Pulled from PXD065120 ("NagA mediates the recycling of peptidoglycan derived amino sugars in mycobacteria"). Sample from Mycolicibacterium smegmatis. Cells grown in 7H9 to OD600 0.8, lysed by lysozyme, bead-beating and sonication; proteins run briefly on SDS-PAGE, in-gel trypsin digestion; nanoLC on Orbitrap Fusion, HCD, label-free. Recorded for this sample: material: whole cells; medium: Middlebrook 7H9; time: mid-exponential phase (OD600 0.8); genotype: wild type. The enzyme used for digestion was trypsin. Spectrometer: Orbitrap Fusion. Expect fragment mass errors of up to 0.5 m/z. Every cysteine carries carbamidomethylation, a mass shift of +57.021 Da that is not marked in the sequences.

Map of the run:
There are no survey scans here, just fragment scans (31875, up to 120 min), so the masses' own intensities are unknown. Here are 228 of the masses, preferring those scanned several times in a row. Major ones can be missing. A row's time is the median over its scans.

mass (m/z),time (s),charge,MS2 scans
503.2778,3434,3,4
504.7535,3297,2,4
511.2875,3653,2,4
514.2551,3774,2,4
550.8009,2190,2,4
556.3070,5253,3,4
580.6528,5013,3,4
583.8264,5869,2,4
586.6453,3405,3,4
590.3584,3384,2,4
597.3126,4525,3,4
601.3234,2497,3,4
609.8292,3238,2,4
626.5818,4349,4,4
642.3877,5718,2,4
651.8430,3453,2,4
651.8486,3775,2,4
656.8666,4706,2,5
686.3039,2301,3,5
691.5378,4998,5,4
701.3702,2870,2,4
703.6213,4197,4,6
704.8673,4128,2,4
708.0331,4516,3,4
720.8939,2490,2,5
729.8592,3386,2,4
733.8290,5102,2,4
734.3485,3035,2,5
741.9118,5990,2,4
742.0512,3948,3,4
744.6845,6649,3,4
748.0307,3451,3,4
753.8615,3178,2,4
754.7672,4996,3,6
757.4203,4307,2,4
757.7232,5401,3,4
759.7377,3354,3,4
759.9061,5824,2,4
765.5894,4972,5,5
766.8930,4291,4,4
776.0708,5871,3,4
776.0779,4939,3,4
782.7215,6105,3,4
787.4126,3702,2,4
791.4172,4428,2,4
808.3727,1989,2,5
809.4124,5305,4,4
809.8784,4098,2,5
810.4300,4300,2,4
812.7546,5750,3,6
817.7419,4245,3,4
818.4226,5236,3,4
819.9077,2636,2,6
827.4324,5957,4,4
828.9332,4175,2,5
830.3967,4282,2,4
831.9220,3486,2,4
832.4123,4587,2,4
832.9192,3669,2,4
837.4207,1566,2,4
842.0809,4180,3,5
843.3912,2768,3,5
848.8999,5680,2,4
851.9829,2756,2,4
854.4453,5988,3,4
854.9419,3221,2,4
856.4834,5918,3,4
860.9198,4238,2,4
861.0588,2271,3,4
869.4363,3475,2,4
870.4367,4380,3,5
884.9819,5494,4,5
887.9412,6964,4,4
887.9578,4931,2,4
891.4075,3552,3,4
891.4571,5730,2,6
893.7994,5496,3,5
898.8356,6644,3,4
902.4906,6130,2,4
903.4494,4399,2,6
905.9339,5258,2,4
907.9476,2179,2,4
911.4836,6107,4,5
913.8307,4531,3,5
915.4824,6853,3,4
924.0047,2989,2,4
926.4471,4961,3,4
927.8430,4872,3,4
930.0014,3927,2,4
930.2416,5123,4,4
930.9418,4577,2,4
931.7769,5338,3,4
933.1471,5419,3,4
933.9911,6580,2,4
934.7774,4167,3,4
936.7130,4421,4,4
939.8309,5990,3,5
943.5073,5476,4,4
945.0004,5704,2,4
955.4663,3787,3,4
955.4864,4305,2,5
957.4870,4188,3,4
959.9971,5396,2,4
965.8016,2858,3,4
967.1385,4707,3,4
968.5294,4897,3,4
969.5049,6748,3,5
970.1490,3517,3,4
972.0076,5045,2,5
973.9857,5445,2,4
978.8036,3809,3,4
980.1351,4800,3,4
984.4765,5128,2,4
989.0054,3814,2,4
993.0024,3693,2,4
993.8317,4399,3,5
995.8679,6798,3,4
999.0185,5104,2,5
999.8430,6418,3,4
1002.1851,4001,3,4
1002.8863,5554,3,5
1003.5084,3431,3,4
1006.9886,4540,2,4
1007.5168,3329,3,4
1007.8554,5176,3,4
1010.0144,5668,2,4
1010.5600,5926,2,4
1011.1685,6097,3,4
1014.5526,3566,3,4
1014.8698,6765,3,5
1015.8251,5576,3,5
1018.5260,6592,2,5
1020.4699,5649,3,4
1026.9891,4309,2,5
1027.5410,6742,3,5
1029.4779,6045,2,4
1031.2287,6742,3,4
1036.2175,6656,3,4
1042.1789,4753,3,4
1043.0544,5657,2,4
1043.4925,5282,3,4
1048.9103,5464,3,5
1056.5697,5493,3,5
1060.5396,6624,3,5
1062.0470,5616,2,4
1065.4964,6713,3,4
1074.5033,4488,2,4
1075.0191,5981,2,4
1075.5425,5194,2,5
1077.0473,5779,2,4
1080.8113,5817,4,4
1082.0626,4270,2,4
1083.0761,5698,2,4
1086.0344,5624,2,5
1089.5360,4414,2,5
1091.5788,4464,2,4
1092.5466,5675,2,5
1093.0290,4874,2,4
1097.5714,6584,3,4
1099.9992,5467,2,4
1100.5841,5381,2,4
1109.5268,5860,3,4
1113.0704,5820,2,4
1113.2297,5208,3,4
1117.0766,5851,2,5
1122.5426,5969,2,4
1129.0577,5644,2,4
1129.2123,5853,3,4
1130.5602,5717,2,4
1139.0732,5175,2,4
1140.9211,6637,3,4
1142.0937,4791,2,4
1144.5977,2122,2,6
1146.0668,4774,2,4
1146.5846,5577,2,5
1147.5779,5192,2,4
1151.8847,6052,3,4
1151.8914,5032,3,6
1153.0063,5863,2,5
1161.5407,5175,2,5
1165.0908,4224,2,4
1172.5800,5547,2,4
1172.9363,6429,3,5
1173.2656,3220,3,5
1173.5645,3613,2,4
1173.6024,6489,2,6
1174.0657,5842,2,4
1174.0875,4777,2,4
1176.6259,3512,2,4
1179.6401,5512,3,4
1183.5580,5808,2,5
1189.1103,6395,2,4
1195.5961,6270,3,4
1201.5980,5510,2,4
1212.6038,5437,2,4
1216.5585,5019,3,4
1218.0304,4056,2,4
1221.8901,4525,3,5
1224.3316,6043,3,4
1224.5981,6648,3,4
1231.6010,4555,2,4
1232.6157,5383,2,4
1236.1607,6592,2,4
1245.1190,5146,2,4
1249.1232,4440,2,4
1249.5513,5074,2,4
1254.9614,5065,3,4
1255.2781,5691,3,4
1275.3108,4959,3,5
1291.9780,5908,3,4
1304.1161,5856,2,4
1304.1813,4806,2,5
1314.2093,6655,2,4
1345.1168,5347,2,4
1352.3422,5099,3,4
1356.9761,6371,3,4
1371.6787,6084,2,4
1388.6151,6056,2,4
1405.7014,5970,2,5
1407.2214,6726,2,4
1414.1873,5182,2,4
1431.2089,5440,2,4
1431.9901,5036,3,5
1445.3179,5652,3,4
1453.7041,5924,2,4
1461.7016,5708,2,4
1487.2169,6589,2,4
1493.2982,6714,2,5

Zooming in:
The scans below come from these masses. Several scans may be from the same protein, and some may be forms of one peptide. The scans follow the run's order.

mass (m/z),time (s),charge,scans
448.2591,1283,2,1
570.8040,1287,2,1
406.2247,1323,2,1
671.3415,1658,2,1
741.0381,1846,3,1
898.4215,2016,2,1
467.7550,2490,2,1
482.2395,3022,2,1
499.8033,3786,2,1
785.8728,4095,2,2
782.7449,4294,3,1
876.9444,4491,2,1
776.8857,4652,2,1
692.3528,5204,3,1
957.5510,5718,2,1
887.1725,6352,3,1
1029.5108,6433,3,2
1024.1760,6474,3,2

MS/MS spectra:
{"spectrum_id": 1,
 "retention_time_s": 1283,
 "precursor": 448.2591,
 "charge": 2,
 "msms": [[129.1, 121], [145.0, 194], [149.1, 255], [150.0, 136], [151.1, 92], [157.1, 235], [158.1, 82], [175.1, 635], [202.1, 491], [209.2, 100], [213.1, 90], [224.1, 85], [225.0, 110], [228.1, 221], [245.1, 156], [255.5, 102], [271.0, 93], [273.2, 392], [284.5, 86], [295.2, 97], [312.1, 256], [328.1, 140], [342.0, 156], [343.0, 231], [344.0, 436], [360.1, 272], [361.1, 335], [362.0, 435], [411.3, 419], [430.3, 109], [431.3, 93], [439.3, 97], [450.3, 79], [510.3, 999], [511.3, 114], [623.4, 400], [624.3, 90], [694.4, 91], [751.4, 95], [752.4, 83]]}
Labelled peaks: 175.1 = y1, 312.1 = y2, 411.3 = y3, 510.3 = y4, 623.4 = y5, 694.4 = y6, 751.4 = y7, 145.0 = b2, 202.1 = b3, 273.2 = b4, 157.1 = y1-H2O, 295.2 = y2-NH3, 245.1 = a4, 439.3 = p-H2O 2+, 511.3 = y4 isotope, 624.3 = y5 isotope
Sequence: SGGAIVVHR, very high
Source protein: Putative O-methyltransferase MSMEG_5073/MSMEI_4947 (MSMEG_5073, A0R2D5)

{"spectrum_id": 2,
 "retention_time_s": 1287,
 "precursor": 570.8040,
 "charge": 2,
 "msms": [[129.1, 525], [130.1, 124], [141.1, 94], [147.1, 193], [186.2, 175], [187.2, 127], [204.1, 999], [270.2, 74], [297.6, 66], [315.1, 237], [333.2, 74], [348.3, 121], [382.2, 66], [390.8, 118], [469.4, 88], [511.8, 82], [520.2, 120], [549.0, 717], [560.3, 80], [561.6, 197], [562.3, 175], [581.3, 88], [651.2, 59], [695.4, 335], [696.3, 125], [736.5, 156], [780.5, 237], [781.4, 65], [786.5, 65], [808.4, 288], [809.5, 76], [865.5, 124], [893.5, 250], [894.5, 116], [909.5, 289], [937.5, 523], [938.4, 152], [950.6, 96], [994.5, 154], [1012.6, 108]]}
Labelled peaks: 147.1 = y1, 204.1 = y2, 333.2 = y3, 560.3 = y5, 786.5 = y7, 520.2 = y9 2+, 581.3 = b5, 695.4 = b6, 348.3 = b6 2+, 808.4 = b7, 937.5 = b8, 469.4 = b8 2+, 994.5 = b9, 129.1 = y1-H2O, 186.2 = y2-H2O, 315.1 = y3-H2O, 780.5 = a7, 909.5 = a8, 561.6 = p-H2O 2+, 696.3 = b6 isotope, 809.5 = b7 isotope, 938.4 = b8 isotope
Sequence: TPRPENLEGK, very high
Source protein: 2-deoxy-D-gluconate 3-dehydrogenase (MSMEG_4117, A0QZR1)

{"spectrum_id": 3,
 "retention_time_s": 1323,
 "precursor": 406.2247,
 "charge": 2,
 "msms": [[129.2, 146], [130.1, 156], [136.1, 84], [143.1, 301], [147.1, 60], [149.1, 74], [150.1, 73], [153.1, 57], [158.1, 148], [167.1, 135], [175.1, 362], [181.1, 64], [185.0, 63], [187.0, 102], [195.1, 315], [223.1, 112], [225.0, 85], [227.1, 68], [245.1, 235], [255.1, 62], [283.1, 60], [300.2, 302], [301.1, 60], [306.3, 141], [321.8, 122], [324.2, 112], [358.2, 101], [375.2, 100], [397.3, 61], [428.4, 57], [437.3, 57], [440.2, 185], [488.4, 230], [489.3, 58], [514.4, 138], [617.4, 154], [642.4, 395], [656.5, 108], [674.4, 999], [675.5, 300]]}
Labelled peaks: 175.1 = y1, 375.2 = y3, 488.4 = y4, 617.4 = y5, 674.4 = y6, 195.1 = b2, 324.2 = b3, 437.3 = b4, 158.1 = y1-NH3, 358.2 = y3-NH3, 300.2 = y5-H2O 2+, 306.3 = b3-H2O, 167.1 = a2, 245.1 = y2-NH3 or y4 2+, 397.3 = p-H2O 2+, 489.3 = y4 isotope, 675.5 = y6 isotope
Sequence: HGELLSR, very high
Source protein: tRNA-dihydrouridine synthase (MSMEG_5774, A0R4B5)

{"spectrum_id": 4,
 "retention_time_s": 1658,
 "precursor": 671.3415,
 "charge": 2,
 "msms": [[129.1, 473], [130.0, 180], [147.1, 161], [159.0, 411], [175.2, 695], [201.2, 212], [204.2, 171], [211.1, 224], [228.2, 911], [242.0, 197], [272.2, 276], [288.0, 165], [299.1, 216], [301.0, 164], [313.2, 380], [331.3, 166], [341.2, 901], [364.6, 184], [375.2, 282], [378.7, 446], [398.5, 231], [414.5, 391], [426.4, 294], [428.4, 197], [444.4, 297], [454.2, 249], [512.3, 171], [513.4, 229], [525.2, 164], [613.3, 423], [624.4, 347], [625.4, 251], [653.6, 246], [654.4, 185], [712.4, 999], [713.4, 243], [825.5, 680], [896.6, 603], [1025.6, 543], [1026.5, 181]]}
Labelled peaks: 175.2 = y1, 375.2 = y3, 512.3 = y4, 613.3 = y5, 712.4 = y6, 825.5 = y7, 896.6 = y8, 1025.6 = y9, 513.4 = y9 2+, 159.0 = b2, 228.2 = b3-H2O, 299.1 = b4-H2O, 428.4 = b5-H2O, 713.4 = y6 isotope, 1026.5 = y9 isotope
Sequence: ASSAEAIVTHAER, very high
Source protein: Putative O-methyltransferase MSMEG_5073/MSMEI_4947 (MSMEG_5073, A0R2D5)

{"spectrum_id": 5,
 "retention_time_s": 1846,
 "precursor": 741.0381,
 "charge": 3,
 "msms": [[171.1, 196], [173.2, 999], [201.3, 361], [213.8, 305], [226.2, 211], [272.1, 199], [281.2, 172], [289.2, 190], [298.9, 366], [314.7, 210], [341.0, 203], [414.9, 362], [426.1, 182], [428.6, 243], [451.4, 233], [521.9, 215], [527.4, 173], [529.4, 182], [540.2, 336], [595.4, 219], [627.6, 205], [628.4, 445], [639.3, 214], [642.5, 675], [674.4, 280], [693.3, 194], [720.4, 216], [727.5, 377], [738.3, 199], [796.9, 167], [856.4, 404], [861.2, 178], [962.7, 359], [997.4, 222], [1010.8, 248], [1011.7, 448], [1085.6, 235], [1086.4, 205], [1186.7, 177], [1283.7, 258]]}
Labelled peaks: 289.2 = y3, 527.4 = y5, 628.4 = y6, 314.7 = y6 2+, 727.5 = y7, 856.4 = y8, 521.9 = y9 2+, 1186.7 = y11, 1283.7 = y12, 642.5 = y12 2+, 962.7 = y18 2+, 201.3 = b2, 281.2 = b3-NH3, 595.4 = b6-NH3, 173.2 = a2, 213.8 = b4 2+ or y4 2+, 674.4 = b13-H2O 2+ or y19 3+
Sequence: TVPKGEQPTPSGWEVTTHGGR, very high
Source protein: Imidazole glycerol phosphate synthase subunit HisF (hisF, A0QX87)

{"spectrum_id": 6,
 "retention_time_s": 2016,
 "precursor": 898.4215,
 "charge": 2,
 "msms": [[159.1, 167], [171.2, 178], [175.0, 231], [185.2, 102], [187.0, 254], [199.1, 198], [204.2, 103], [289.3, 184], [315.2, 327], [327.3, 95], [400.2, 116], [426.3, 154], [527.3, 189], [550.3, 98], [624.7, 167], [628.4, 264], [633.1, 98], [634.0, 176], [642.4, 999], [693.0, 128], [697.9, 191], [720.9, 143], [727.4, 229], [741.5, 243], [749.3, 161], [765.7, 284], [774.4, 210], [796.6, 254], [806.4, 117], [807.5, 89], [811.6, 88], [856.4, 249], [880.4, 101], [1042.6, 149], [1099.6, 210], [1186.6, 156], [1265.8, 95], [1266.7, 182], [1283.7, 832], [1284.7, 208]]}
Against scan 5, the neutral mass is about 425.26 Da lighter. Recurring here: scan 5's y3, y5, y6, y7, y8, y11, y12 and y12 2+.
Labelled peaks: 175.0 = y1, 289.3 = y3, 426.3 = y4, 527.3 = y5, 628.4 = y6, 727.4 = y7, 856.4 = y8, 1042.6 = y9, 1099.6 = y10, 550.3 = y10 2+, 1186.6 = y11, 1283.7 = y12, 642.4 = y12 2+, 693.0 = y13 2+, 741.5 = y14 2+, 187.0 = b2, 315.2 = b3, 811.6 = b16 2+, 1284.7 = y12 isotope
Sequence: GEQPTPSGWEVTTHGGR, very high
Source protein: Imidazole glycerol phosphate synthase subunit HisF (hisF, A0QX87)

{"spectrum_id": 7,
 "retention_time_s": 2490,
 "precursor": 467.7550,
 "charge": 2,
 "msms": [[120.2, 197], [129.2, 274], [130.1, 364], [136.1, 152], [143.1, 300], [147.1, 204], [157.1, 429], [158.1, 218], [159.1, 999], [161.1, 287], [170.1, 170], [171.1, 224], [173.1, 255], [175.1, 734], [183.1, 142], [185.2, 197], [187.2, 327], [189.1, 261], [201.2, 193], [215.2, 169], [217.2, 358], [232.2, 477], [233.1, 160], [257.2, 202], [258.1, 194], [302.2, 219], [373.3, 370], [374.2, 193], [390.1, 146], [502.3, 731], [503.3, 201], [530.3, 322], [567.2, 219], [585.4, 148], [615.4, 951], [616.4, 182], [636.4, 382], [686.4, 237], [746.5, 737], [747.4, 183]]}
Labelled peaks: 175.1 = y1, 373.3 = y3, 502.3 = y4, 615.4 = y5, 746.5 = y6, 189.1 = b2, 157.1 = y1-H2O, 257.2 = y2-NH3, 171.1 = b2-H2O, 302.2 = b3-H2O, 161.1 = a2, 503.3 = y4 isotope, 616.4 = y5 isotope, 747.4 = y6 isotope
Sequence: STMLEVVR, very high
Source protein: Imidazole glycerol phosphate synthase subunit HisF (hisF, A0QX87)

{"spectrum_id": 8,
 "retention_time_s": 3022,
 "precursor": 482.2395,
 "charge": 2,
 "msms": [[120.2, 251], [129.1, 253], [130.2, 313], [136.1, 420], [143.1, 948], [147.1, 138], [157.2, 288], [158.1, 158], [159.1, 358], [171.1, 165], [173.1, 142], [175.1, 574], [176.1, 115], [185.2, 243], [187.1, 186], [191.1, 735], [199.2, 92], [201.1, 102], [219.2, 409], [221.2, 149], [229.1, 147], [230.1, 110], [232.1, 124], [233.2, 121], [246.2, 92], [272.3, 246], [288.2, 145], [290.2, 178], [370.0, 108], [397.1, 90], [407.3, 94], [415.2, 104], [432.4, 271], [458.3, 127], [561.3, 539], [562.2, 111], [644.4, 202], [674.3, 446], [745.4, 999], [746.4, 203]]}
Labelled peaks: 175.1 = y1, 246.2 = y2, 432.4 = y3, 561.3 = y4, 674.3 = y5, 745.4 = y6, 219.2 = b2, 290.2 = b3, 157.2 = y1-H2O, 229.1 = y2-NH3, 415.2 = y3-NH3, 201.1 = b2-H2O, 191.1 = a2, 272.3 = y4-H2O 2+ or b3-H2O, 159.1 = imm. W, 562.2 = y4 isotope, 746.4 = y6 isotope
Sequence: SMAIEWAR, very high
Source protein: 2-deoxy-D-gluconate 3-dehydrogenase (MSMEG_4117, A0QZR1)

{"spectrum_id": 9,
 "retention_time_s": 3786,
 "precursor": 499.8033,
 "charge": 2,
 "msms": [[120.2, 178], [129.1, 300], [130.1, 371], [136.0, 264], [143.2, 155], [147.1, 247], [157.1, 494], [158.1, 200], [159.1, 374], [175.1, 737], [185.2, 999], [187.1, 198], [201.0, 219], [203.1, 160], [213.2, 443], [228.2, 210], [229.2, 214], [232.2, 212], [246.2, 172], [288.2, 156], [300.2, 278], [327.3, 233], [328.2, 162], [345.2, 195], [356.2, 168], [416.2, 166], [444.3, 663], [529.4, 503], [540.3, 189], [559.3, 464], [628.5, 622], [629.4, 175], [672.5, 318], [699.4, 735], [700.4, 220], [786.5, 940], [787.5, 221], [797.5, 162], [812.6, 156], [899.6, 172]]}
Labelled peaks: 175.1 = y1, 288.2 = y2, 345.2 = y3, 444.3 = y4, 559.3 = y5, 672.5 = y6, 786.5 = y7, 899.6 = y8, 213.2 = b2, 327.3 = b3, 157.1 = y1-H2O, 185.2 = a2, 787.5 = y7 isotope
Sequence: VLNIDVGLR, very high
Source protein: AMP-binding enzyme (MSMEG_3468, A0QXY3)

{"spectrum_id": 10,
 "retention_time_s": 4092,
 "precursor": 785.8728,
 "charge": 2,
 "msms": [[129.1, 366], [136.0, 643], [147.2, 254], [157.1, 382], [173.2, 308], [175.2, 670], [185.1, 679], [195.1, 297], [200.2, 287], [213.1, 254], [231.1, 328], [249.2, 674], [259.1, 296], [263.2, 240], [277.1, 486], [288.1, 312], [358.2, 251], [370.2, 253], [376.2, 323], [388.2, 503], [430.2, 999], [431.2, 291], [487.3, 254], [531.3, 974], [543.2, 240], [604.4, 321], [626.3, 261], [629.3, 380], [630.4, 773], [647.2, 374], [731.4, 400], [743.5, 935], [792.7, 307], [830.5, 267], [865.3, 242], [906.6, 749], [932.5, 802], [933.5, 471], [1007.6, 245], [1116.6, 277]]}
Labelled peaks: 175.2 = y1, 430.2 = y4, 531.3 = y5, 630.4 = y6, 743.5 = y7, 906.6 = y8, 1007.6 = y9, 277.1 = b2, 157.1 = y1-H2O, 259.1 = b2-H2O, 249.2 = a2, 136.0 = imm. Y
Sequence: EFGDDTYLVTPTGR, very high
Source protein: AMP-binding enzyme (MSMEG_3468, A0QXY3)

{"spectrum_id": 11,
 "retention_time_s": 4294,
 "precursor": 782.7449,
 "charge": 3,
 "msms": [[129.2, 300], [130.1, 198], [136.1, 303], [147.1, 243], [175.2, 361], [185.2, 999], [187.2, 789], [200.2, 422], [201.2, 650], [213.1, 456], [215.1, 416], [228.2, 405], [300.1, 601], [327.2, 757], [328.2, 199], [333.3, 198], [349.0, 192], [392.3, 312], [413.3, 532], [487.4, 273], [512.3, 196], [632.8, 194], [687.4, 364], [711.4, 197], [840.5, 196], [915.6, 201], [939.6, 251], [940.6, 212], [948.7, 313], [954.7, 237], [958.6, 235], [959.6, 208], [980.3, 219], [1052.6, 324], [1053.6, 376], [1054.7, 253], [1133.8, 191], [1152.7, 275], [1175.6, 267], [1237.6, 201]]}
Labelled peaks: 147.1 = y1, 392.3 = y4, 1175.6 = y12, 213.1 = b2, 327.2 = b3, 129.2 = y1-H2O, 185.2 = a2, 136.1 = imm. Y
Sequence: VINIASNFALQGVANHAAYSASK, high
Source protein: 2-deoxy-D-gluconate 3-dehydrogenase (MSMEG_4117, A0QZR1)

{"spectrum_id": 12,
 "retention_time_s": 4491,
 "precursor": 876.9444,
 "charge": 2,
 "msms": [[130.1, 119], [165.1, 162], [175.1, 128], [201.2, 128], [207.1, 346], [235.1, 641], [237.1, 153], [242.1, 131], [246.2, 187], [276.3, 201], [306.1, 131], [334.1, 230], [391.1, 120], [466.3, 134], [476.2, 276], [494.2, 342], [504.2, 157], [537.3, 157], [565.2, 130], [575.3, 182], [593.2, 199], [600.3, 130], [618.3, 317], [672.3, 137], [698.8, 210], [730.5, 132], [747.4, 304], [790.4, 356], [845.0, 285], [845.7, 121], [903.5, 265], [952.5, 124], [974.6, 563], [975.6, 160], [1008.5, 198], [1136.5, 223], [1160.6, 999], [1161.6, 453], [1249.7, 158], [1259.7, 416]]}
Labelled peaks: 175.1 = y1, 618.3 = y5, 790.4 = y7, 903.5 = y8, 974.6 = y9, 1160.6 = y10, 1259.7 = y11, 698.8 = y12 2+, 747.4 = y13 2+, 494.2 = b5, 593.2 = b6, 600.3 = y5-H2O, 242.1 = b3-H2O, 476.2 = b5-H2O, 575.3 = b6-H2O, 466.3 = a5, 565.2 = a6, 975.6 = y9 isotope, 1161.6 = y10 isotope
Sequence: TSAPHVWAIGDVASWR, very high
Source protein: FAD-dependent pyridine nucleotide-disulfide oxidoreductase (MSMEI_1381, I7G5J6)

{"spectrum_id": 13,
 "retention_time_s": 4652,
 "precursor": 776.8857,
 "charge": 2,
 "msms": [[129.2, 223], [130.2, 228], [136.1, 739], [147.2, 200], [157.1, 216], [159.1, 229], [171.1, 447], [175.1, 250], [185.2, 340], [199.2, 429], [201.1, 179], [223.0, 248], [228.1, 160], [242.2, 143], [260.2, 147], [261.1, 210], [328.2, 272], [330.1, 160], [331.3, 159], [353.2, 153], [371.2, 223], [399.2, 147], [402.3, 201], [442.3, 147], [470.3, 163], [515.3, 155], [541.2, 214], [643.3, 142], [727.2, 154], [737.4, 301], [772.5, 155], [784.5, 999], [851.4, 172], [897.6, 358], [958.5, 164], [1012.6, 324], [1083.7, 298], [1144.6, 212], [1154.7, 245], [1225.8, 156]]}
Labelled peaks: 147.2 = y1, 260.2 = y2, 402.3 = y4, 515.3 = y5, 643.3 = y6, 772.5 = y7, 958.5 = y8, 1144.6 = y10, 129.2 = y1-H2O, 130.2 = y1-NH3, 242.2 = y2-H2O, 223.0 = a2, 159.1 = imm. W
Sequence: YSGTADWEQIAALK, very high
Source protein: tRNA-dihydrouridine synthase (MSMEG_5774, A0R4B5)

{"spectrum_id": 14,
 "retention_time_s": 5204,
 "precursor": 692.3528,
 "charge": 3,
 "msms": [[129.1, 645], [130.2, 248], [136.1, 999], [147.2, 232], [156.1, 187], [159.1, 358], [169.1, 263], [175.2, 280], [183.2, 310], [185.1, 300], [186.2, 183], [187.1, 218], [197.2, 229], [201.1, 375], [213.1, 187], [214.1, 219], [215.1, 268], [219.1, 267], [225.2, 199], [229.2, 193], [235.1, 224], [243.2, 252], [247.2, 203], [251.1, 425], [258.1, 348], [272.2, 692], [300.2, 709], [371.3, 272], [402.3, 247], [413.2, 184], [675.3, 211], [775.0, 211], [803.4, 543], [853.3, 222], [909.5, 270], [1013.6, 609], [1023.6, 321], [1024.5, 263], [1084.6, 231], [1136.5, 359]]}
Labelled peaks: 147.2 = y1, 1023.6 = y9, 1136.5 = y10, 775.0 = y14 2+, 853.3 = y16 2+, 129.1 = b2, 258.1 = b3, 371.3 = b4, 402.3 = y4-H2O, 909.5 = y8 or y17 2+, 1024.5 = y9 isotope
Sequence: GAELGVGEILLNSMDRDGTK, high
Source protein: Imidazole glycerol phosphate synthase subunit HisF (hisF, A0QX87)

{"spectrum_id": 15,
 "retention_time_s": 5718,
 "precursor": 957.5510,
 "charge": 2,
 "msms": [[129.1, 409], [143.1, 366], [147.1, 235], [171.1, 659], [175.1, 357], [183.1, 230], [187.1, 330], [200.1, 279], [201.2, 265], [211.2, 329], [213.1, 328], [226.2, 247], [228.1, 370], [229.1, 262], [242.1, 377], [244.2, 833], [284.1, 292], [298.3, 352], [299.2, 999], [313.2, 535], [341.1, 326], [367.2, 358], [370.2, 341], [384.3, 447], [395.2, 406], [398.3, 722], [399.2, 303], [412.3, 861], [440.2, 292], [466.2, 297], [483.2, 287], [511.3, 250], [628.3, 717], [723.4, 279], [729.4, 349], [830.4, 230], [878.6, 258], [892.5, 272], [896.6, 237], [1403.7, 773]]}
Labelled peaks: 147.1 = y1, 628.3 = y6, 729.4 = y7, 892.5 = y8, 1403.7 = y13, 171.1 = b2, 242.1 = b3, 341.1 = b4, 412.3 = b5, 511.3 = b6, 129.1 = y1-H2O, 200.1 = y2-H2O, 143.1 = a2, 384.3 = a5, 483.2 = a6, 313.2 = y3-H2O or a4
Sequence: IGAVAVPLSTLYTPAEIAK, very high
Source protein: AMP-binding enzyme (MSMEG_3468, A0QXY3)

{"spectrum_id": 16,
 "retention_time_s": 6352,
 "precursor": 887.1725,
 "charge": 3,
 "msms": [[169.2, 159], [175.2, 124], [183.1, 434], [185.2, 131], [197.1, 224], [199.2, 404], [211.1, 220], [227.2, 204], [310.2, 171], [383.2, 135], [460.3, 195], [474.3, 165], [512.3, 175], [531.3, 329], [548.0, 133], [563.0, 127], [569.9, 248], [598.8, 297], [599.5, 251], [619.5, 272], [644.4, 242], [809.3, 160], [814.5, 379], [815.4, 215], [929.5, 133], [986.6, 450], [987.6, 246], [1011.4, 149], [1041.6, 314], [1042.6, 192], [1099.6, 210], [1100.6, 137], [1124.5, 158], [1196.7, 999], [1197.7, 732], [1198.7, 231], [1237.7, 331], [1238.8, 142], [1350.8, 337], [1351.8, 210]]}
Labelled peaks: 460.3 = y4, 531.3 = y5, 644.4 = y6, 814.5 = y8, 929.5 = y9, 986.6 = y10, 1099.6 = y11, 1196.7 = y12, 598.8 = y12 2+, 227.2 = b2, 1041.6 = b9, 569.9 = b10 2+, 1237.7 = b11, 619.5 = b11 2+, 1350.8 = b12, 199.2 = a2, 815.4 = y8 isotope, 987.6 = y10 isotope, 1042.6 = b9 isotope, 1197.7 = y12 isotope, 1238.8 = b11 isotope, 1351.8 = b12 isotope
Sequence: LIAEDERLTPVLIPLGDGLLAAVRD, very high
Source protein: Putative O-methyltransferase MSMEG_5073/MSMEI_4947 (MSMEG_5073, A0R2D5)

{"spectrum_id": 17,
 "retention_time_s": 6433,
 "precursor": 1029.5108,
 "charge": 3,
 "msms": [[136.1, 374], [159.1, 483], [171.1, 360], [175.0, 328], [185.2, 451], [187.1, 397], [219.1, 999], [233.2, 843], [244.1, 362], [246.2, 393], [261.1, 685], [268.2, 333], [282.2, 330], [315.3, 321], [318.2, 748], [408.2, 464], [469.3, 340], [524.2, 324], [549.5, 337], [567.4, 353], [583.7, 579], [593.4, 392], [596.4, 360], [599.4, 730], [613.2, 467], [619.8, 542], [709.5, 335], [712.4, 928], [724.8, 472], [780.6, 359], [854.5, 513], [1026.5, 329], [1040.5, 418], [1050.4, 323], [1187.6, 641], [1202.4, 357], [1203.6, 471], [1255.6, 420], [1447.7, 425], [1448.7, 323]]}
Labelled peaks: 246.2 = y2, 524.2 = y4, 854.5 = y7, 1040.5 = y8, 1187.6 = y9, 1447.7 = y11, 219.1 = b2, 318.2 = b3, 599.4 = b6, 712.4 = b7, 1026.5 = b10, 1255.6 = b13, 136.1 = imm. Y, 159.1 = imm. W, 1448.7 = y11 isotope
Sequence: AM(ox)VPALLGQEASAVVSVPYFWSDQYDVK, high
Source protein: FAD-dependent pyridine nucleotide-disulfide oxidoreductase (MSMEI_1381, I7G5J6)

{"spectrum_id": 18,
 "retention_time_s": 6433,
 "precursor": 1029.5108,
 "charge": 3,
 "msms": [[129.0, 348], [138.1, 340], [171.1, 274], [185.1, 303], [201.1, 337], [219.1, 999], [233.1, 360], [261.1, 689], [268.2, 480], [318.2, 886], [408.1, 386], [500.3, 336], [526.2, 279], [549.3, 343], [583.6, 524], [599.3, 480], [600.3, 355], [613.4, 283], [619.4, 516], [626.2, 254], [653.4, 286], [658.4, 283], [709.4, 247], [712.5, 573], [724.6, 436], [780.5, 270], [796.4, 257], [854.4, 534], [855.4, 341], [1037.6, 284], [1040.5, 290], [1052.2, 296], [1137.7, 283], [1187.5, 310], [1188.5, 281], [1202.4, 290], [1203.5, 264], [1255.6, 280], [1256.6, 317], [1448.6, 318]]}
Same precursor as scan 17 and at about the same time. Shared peaks include scan 17's b2, b3, b6, b7, b13, y7, y8 and y9.
Labelled peaks: 854.4 = y7, 1040.5 = y8, 1187.5 = y9, 724.6 = y11 2+, 219.1 = b2, 318.2 = b3, 599.3 = b6, 712.5 = b7, 549.3 = b11 2+, 1255.6 = b13, 129.0 = y1-H2O, 201.1 = b2-H2O, 855.4 = y7 isotope, 1188.5 = y9 isotope
Sequence: AM(ox)VPALLGQEASAVVSVPYFWSDQYDVK, high
Source protein: FAD-dependent pyridine nucleotide-disulfide oxidoreductase (MSMEI_1381, I7G5J6)

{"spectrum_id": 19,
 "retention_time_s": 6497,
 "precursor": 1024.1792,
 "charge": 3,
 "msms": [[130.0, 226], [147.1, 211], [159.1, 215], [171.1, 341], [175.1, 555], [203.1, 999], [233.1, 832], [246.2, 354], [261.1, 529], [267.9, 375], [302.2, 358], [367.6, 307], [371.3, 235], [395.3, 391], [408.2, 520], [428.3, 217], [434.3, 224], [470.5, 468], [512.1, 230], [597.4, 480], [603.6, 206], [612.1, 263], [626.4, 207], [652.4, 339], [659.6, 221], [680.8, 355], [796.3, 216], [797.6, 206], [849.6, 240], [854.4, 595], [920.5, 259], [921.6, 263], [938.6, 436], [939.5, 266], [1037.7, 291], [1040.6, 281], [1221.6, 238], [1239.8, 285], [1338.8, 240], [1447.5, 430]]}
Relative to scan 17, this peptide measures about 15.99 Da lighter. Recurring here: that scan's y2, y7, y8 and y11. Shifted by that mass: scan 17's b2 to 203.1, b3 to 302.2, b13 to 1239.8.
Labelled peaks: 147.1 = y1, 246.2 = y2, 652.4 = y5, 854.4 = y7, 1040.6 = y8, 1447.5 = y11, 203.1 = b2, 302.2 = b3, 1239.8 = b13, 1338.8 = b14, 1221.6 = b13-H2O, 175.1 = a2, 371.3 = a4, 159.1 = imm. W
Sequence: AMVPALLGQEASAVVSVPYFWSDQYDVK, high
Source protein: FAD-dependent pyridine nucleotide-disulfide oxidoreductase (MSMEI_1381, I7G5J6)

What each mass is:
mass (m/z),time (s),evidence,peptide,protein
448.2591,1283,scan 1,SGGAIVVHR,MSMEG_5073
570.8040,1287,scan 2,TPRPENLEGK,2-deoxy-D-gluconate 3-dehydrogenase (A0QZR1)
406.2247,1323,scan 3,HGELLSR,tRNA-dihydrouridine synthase (A0R4B5)
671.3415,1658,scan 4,ASSAEAIVTHAER,MSMEG_5073
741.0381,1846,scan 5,TVPKGEQPTPSGWEVTTHGGR,hisF
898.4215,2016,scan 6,GEQPTPSGWEVTTHGGR,hisF
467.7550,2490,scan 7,STMLEVVR,hisF
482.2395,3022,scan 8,SMAIEWAR,2-deoxy-D-gluconate 3-dehydrogenase (A0QZR1)
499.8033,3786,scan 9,VLNIDVGLR,AMP-binding enzyme (A0QXY3)
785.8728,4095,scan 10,EFGDDTYLVTPTGR,AMP-binding enzyme (A0QXY3)
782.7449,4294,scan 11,VINIASNFALQGVANHAAYSASK,2-deoxy-D-gluconate 3-dehydrogenase (A0QZR1)
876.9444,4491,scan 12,TSAPHVWAIGDVASWR,FAD-dependent pyridine nucleotide-disulfide oxidoreductase (I7G5J6)
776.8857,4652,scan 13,YSGTADWEQIAALK,tRNA-dihydrouridine synthase (A0R4B5)
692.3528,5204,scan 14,GAELGVGEILLNSMDRDGTK,hisF
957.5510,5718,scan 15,IGAVAVPLSTLYTPAEIAK,AMP-binding enzyme (A0QXY3)
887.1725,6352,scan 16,LIAEDERLTPVLIPLGDGLLAAVRD,MSMEG_5073
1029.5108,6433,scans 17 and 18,AM(ox)VPALLGQEASAVVSVPYFWSDQYDVK,FAD-dependent pyridine nucleotide-disulfide oxidoreductase (I7G5J6)
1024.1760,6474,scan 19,AMVPALLGQEASAVVSVPYFWSDQYDVK,FAD-dependent pyridine nucleotide-disulfide oxidoreductase (I7G5J6)

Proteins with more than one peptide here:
- Scans 1, 4 and 16: 3 peptides of Putative O-methyltransferase MSMEG_5073/MSMEI_4947 (MSMEG_5073, A0R2D5). These scans cover residues 2-14, 152-160 and 186-210 of its 210 residues.
- Scans 2, 8 and 11: 3 peptides of 2-deoxy-D-gluconate 3-dehydrogenase (MSMEG_4117, A0QZR1). These scans cover residues 2-11, 141-163 and 172-179 of its 254 residues.
- Scans 3 and 13: 2 peptides of tRNA-dihydrouridine synthase (MSMEG_5774, A0R4B5). These scans cover residues 200-213 and 286-292 of its 389 residues.
- Scans 5, 6, 7 and 14: 4 peptides of Imidazole glycerol phosphate synthase subunit HisF (hisF, A0QX87). These scans cover residues 65-72, 138-158 and 172-191 of its 261 residues.
- Scans 9, 10 and 15: 3 peptides of AMP-binding enzyme (MSMEG_3468, A0QXY3). These scans cover residues 18-31, 79-97 and 113-121 of its 518 residues.
- Scans 12, 17, 18 and 19: 2 peptides of FAD-dependent pyridine nucleotide-disulfide oxidoreductase (MSMEI_1381, I7G5J6). These scans cover residues 268-283 and 304-331 of its 395 residues.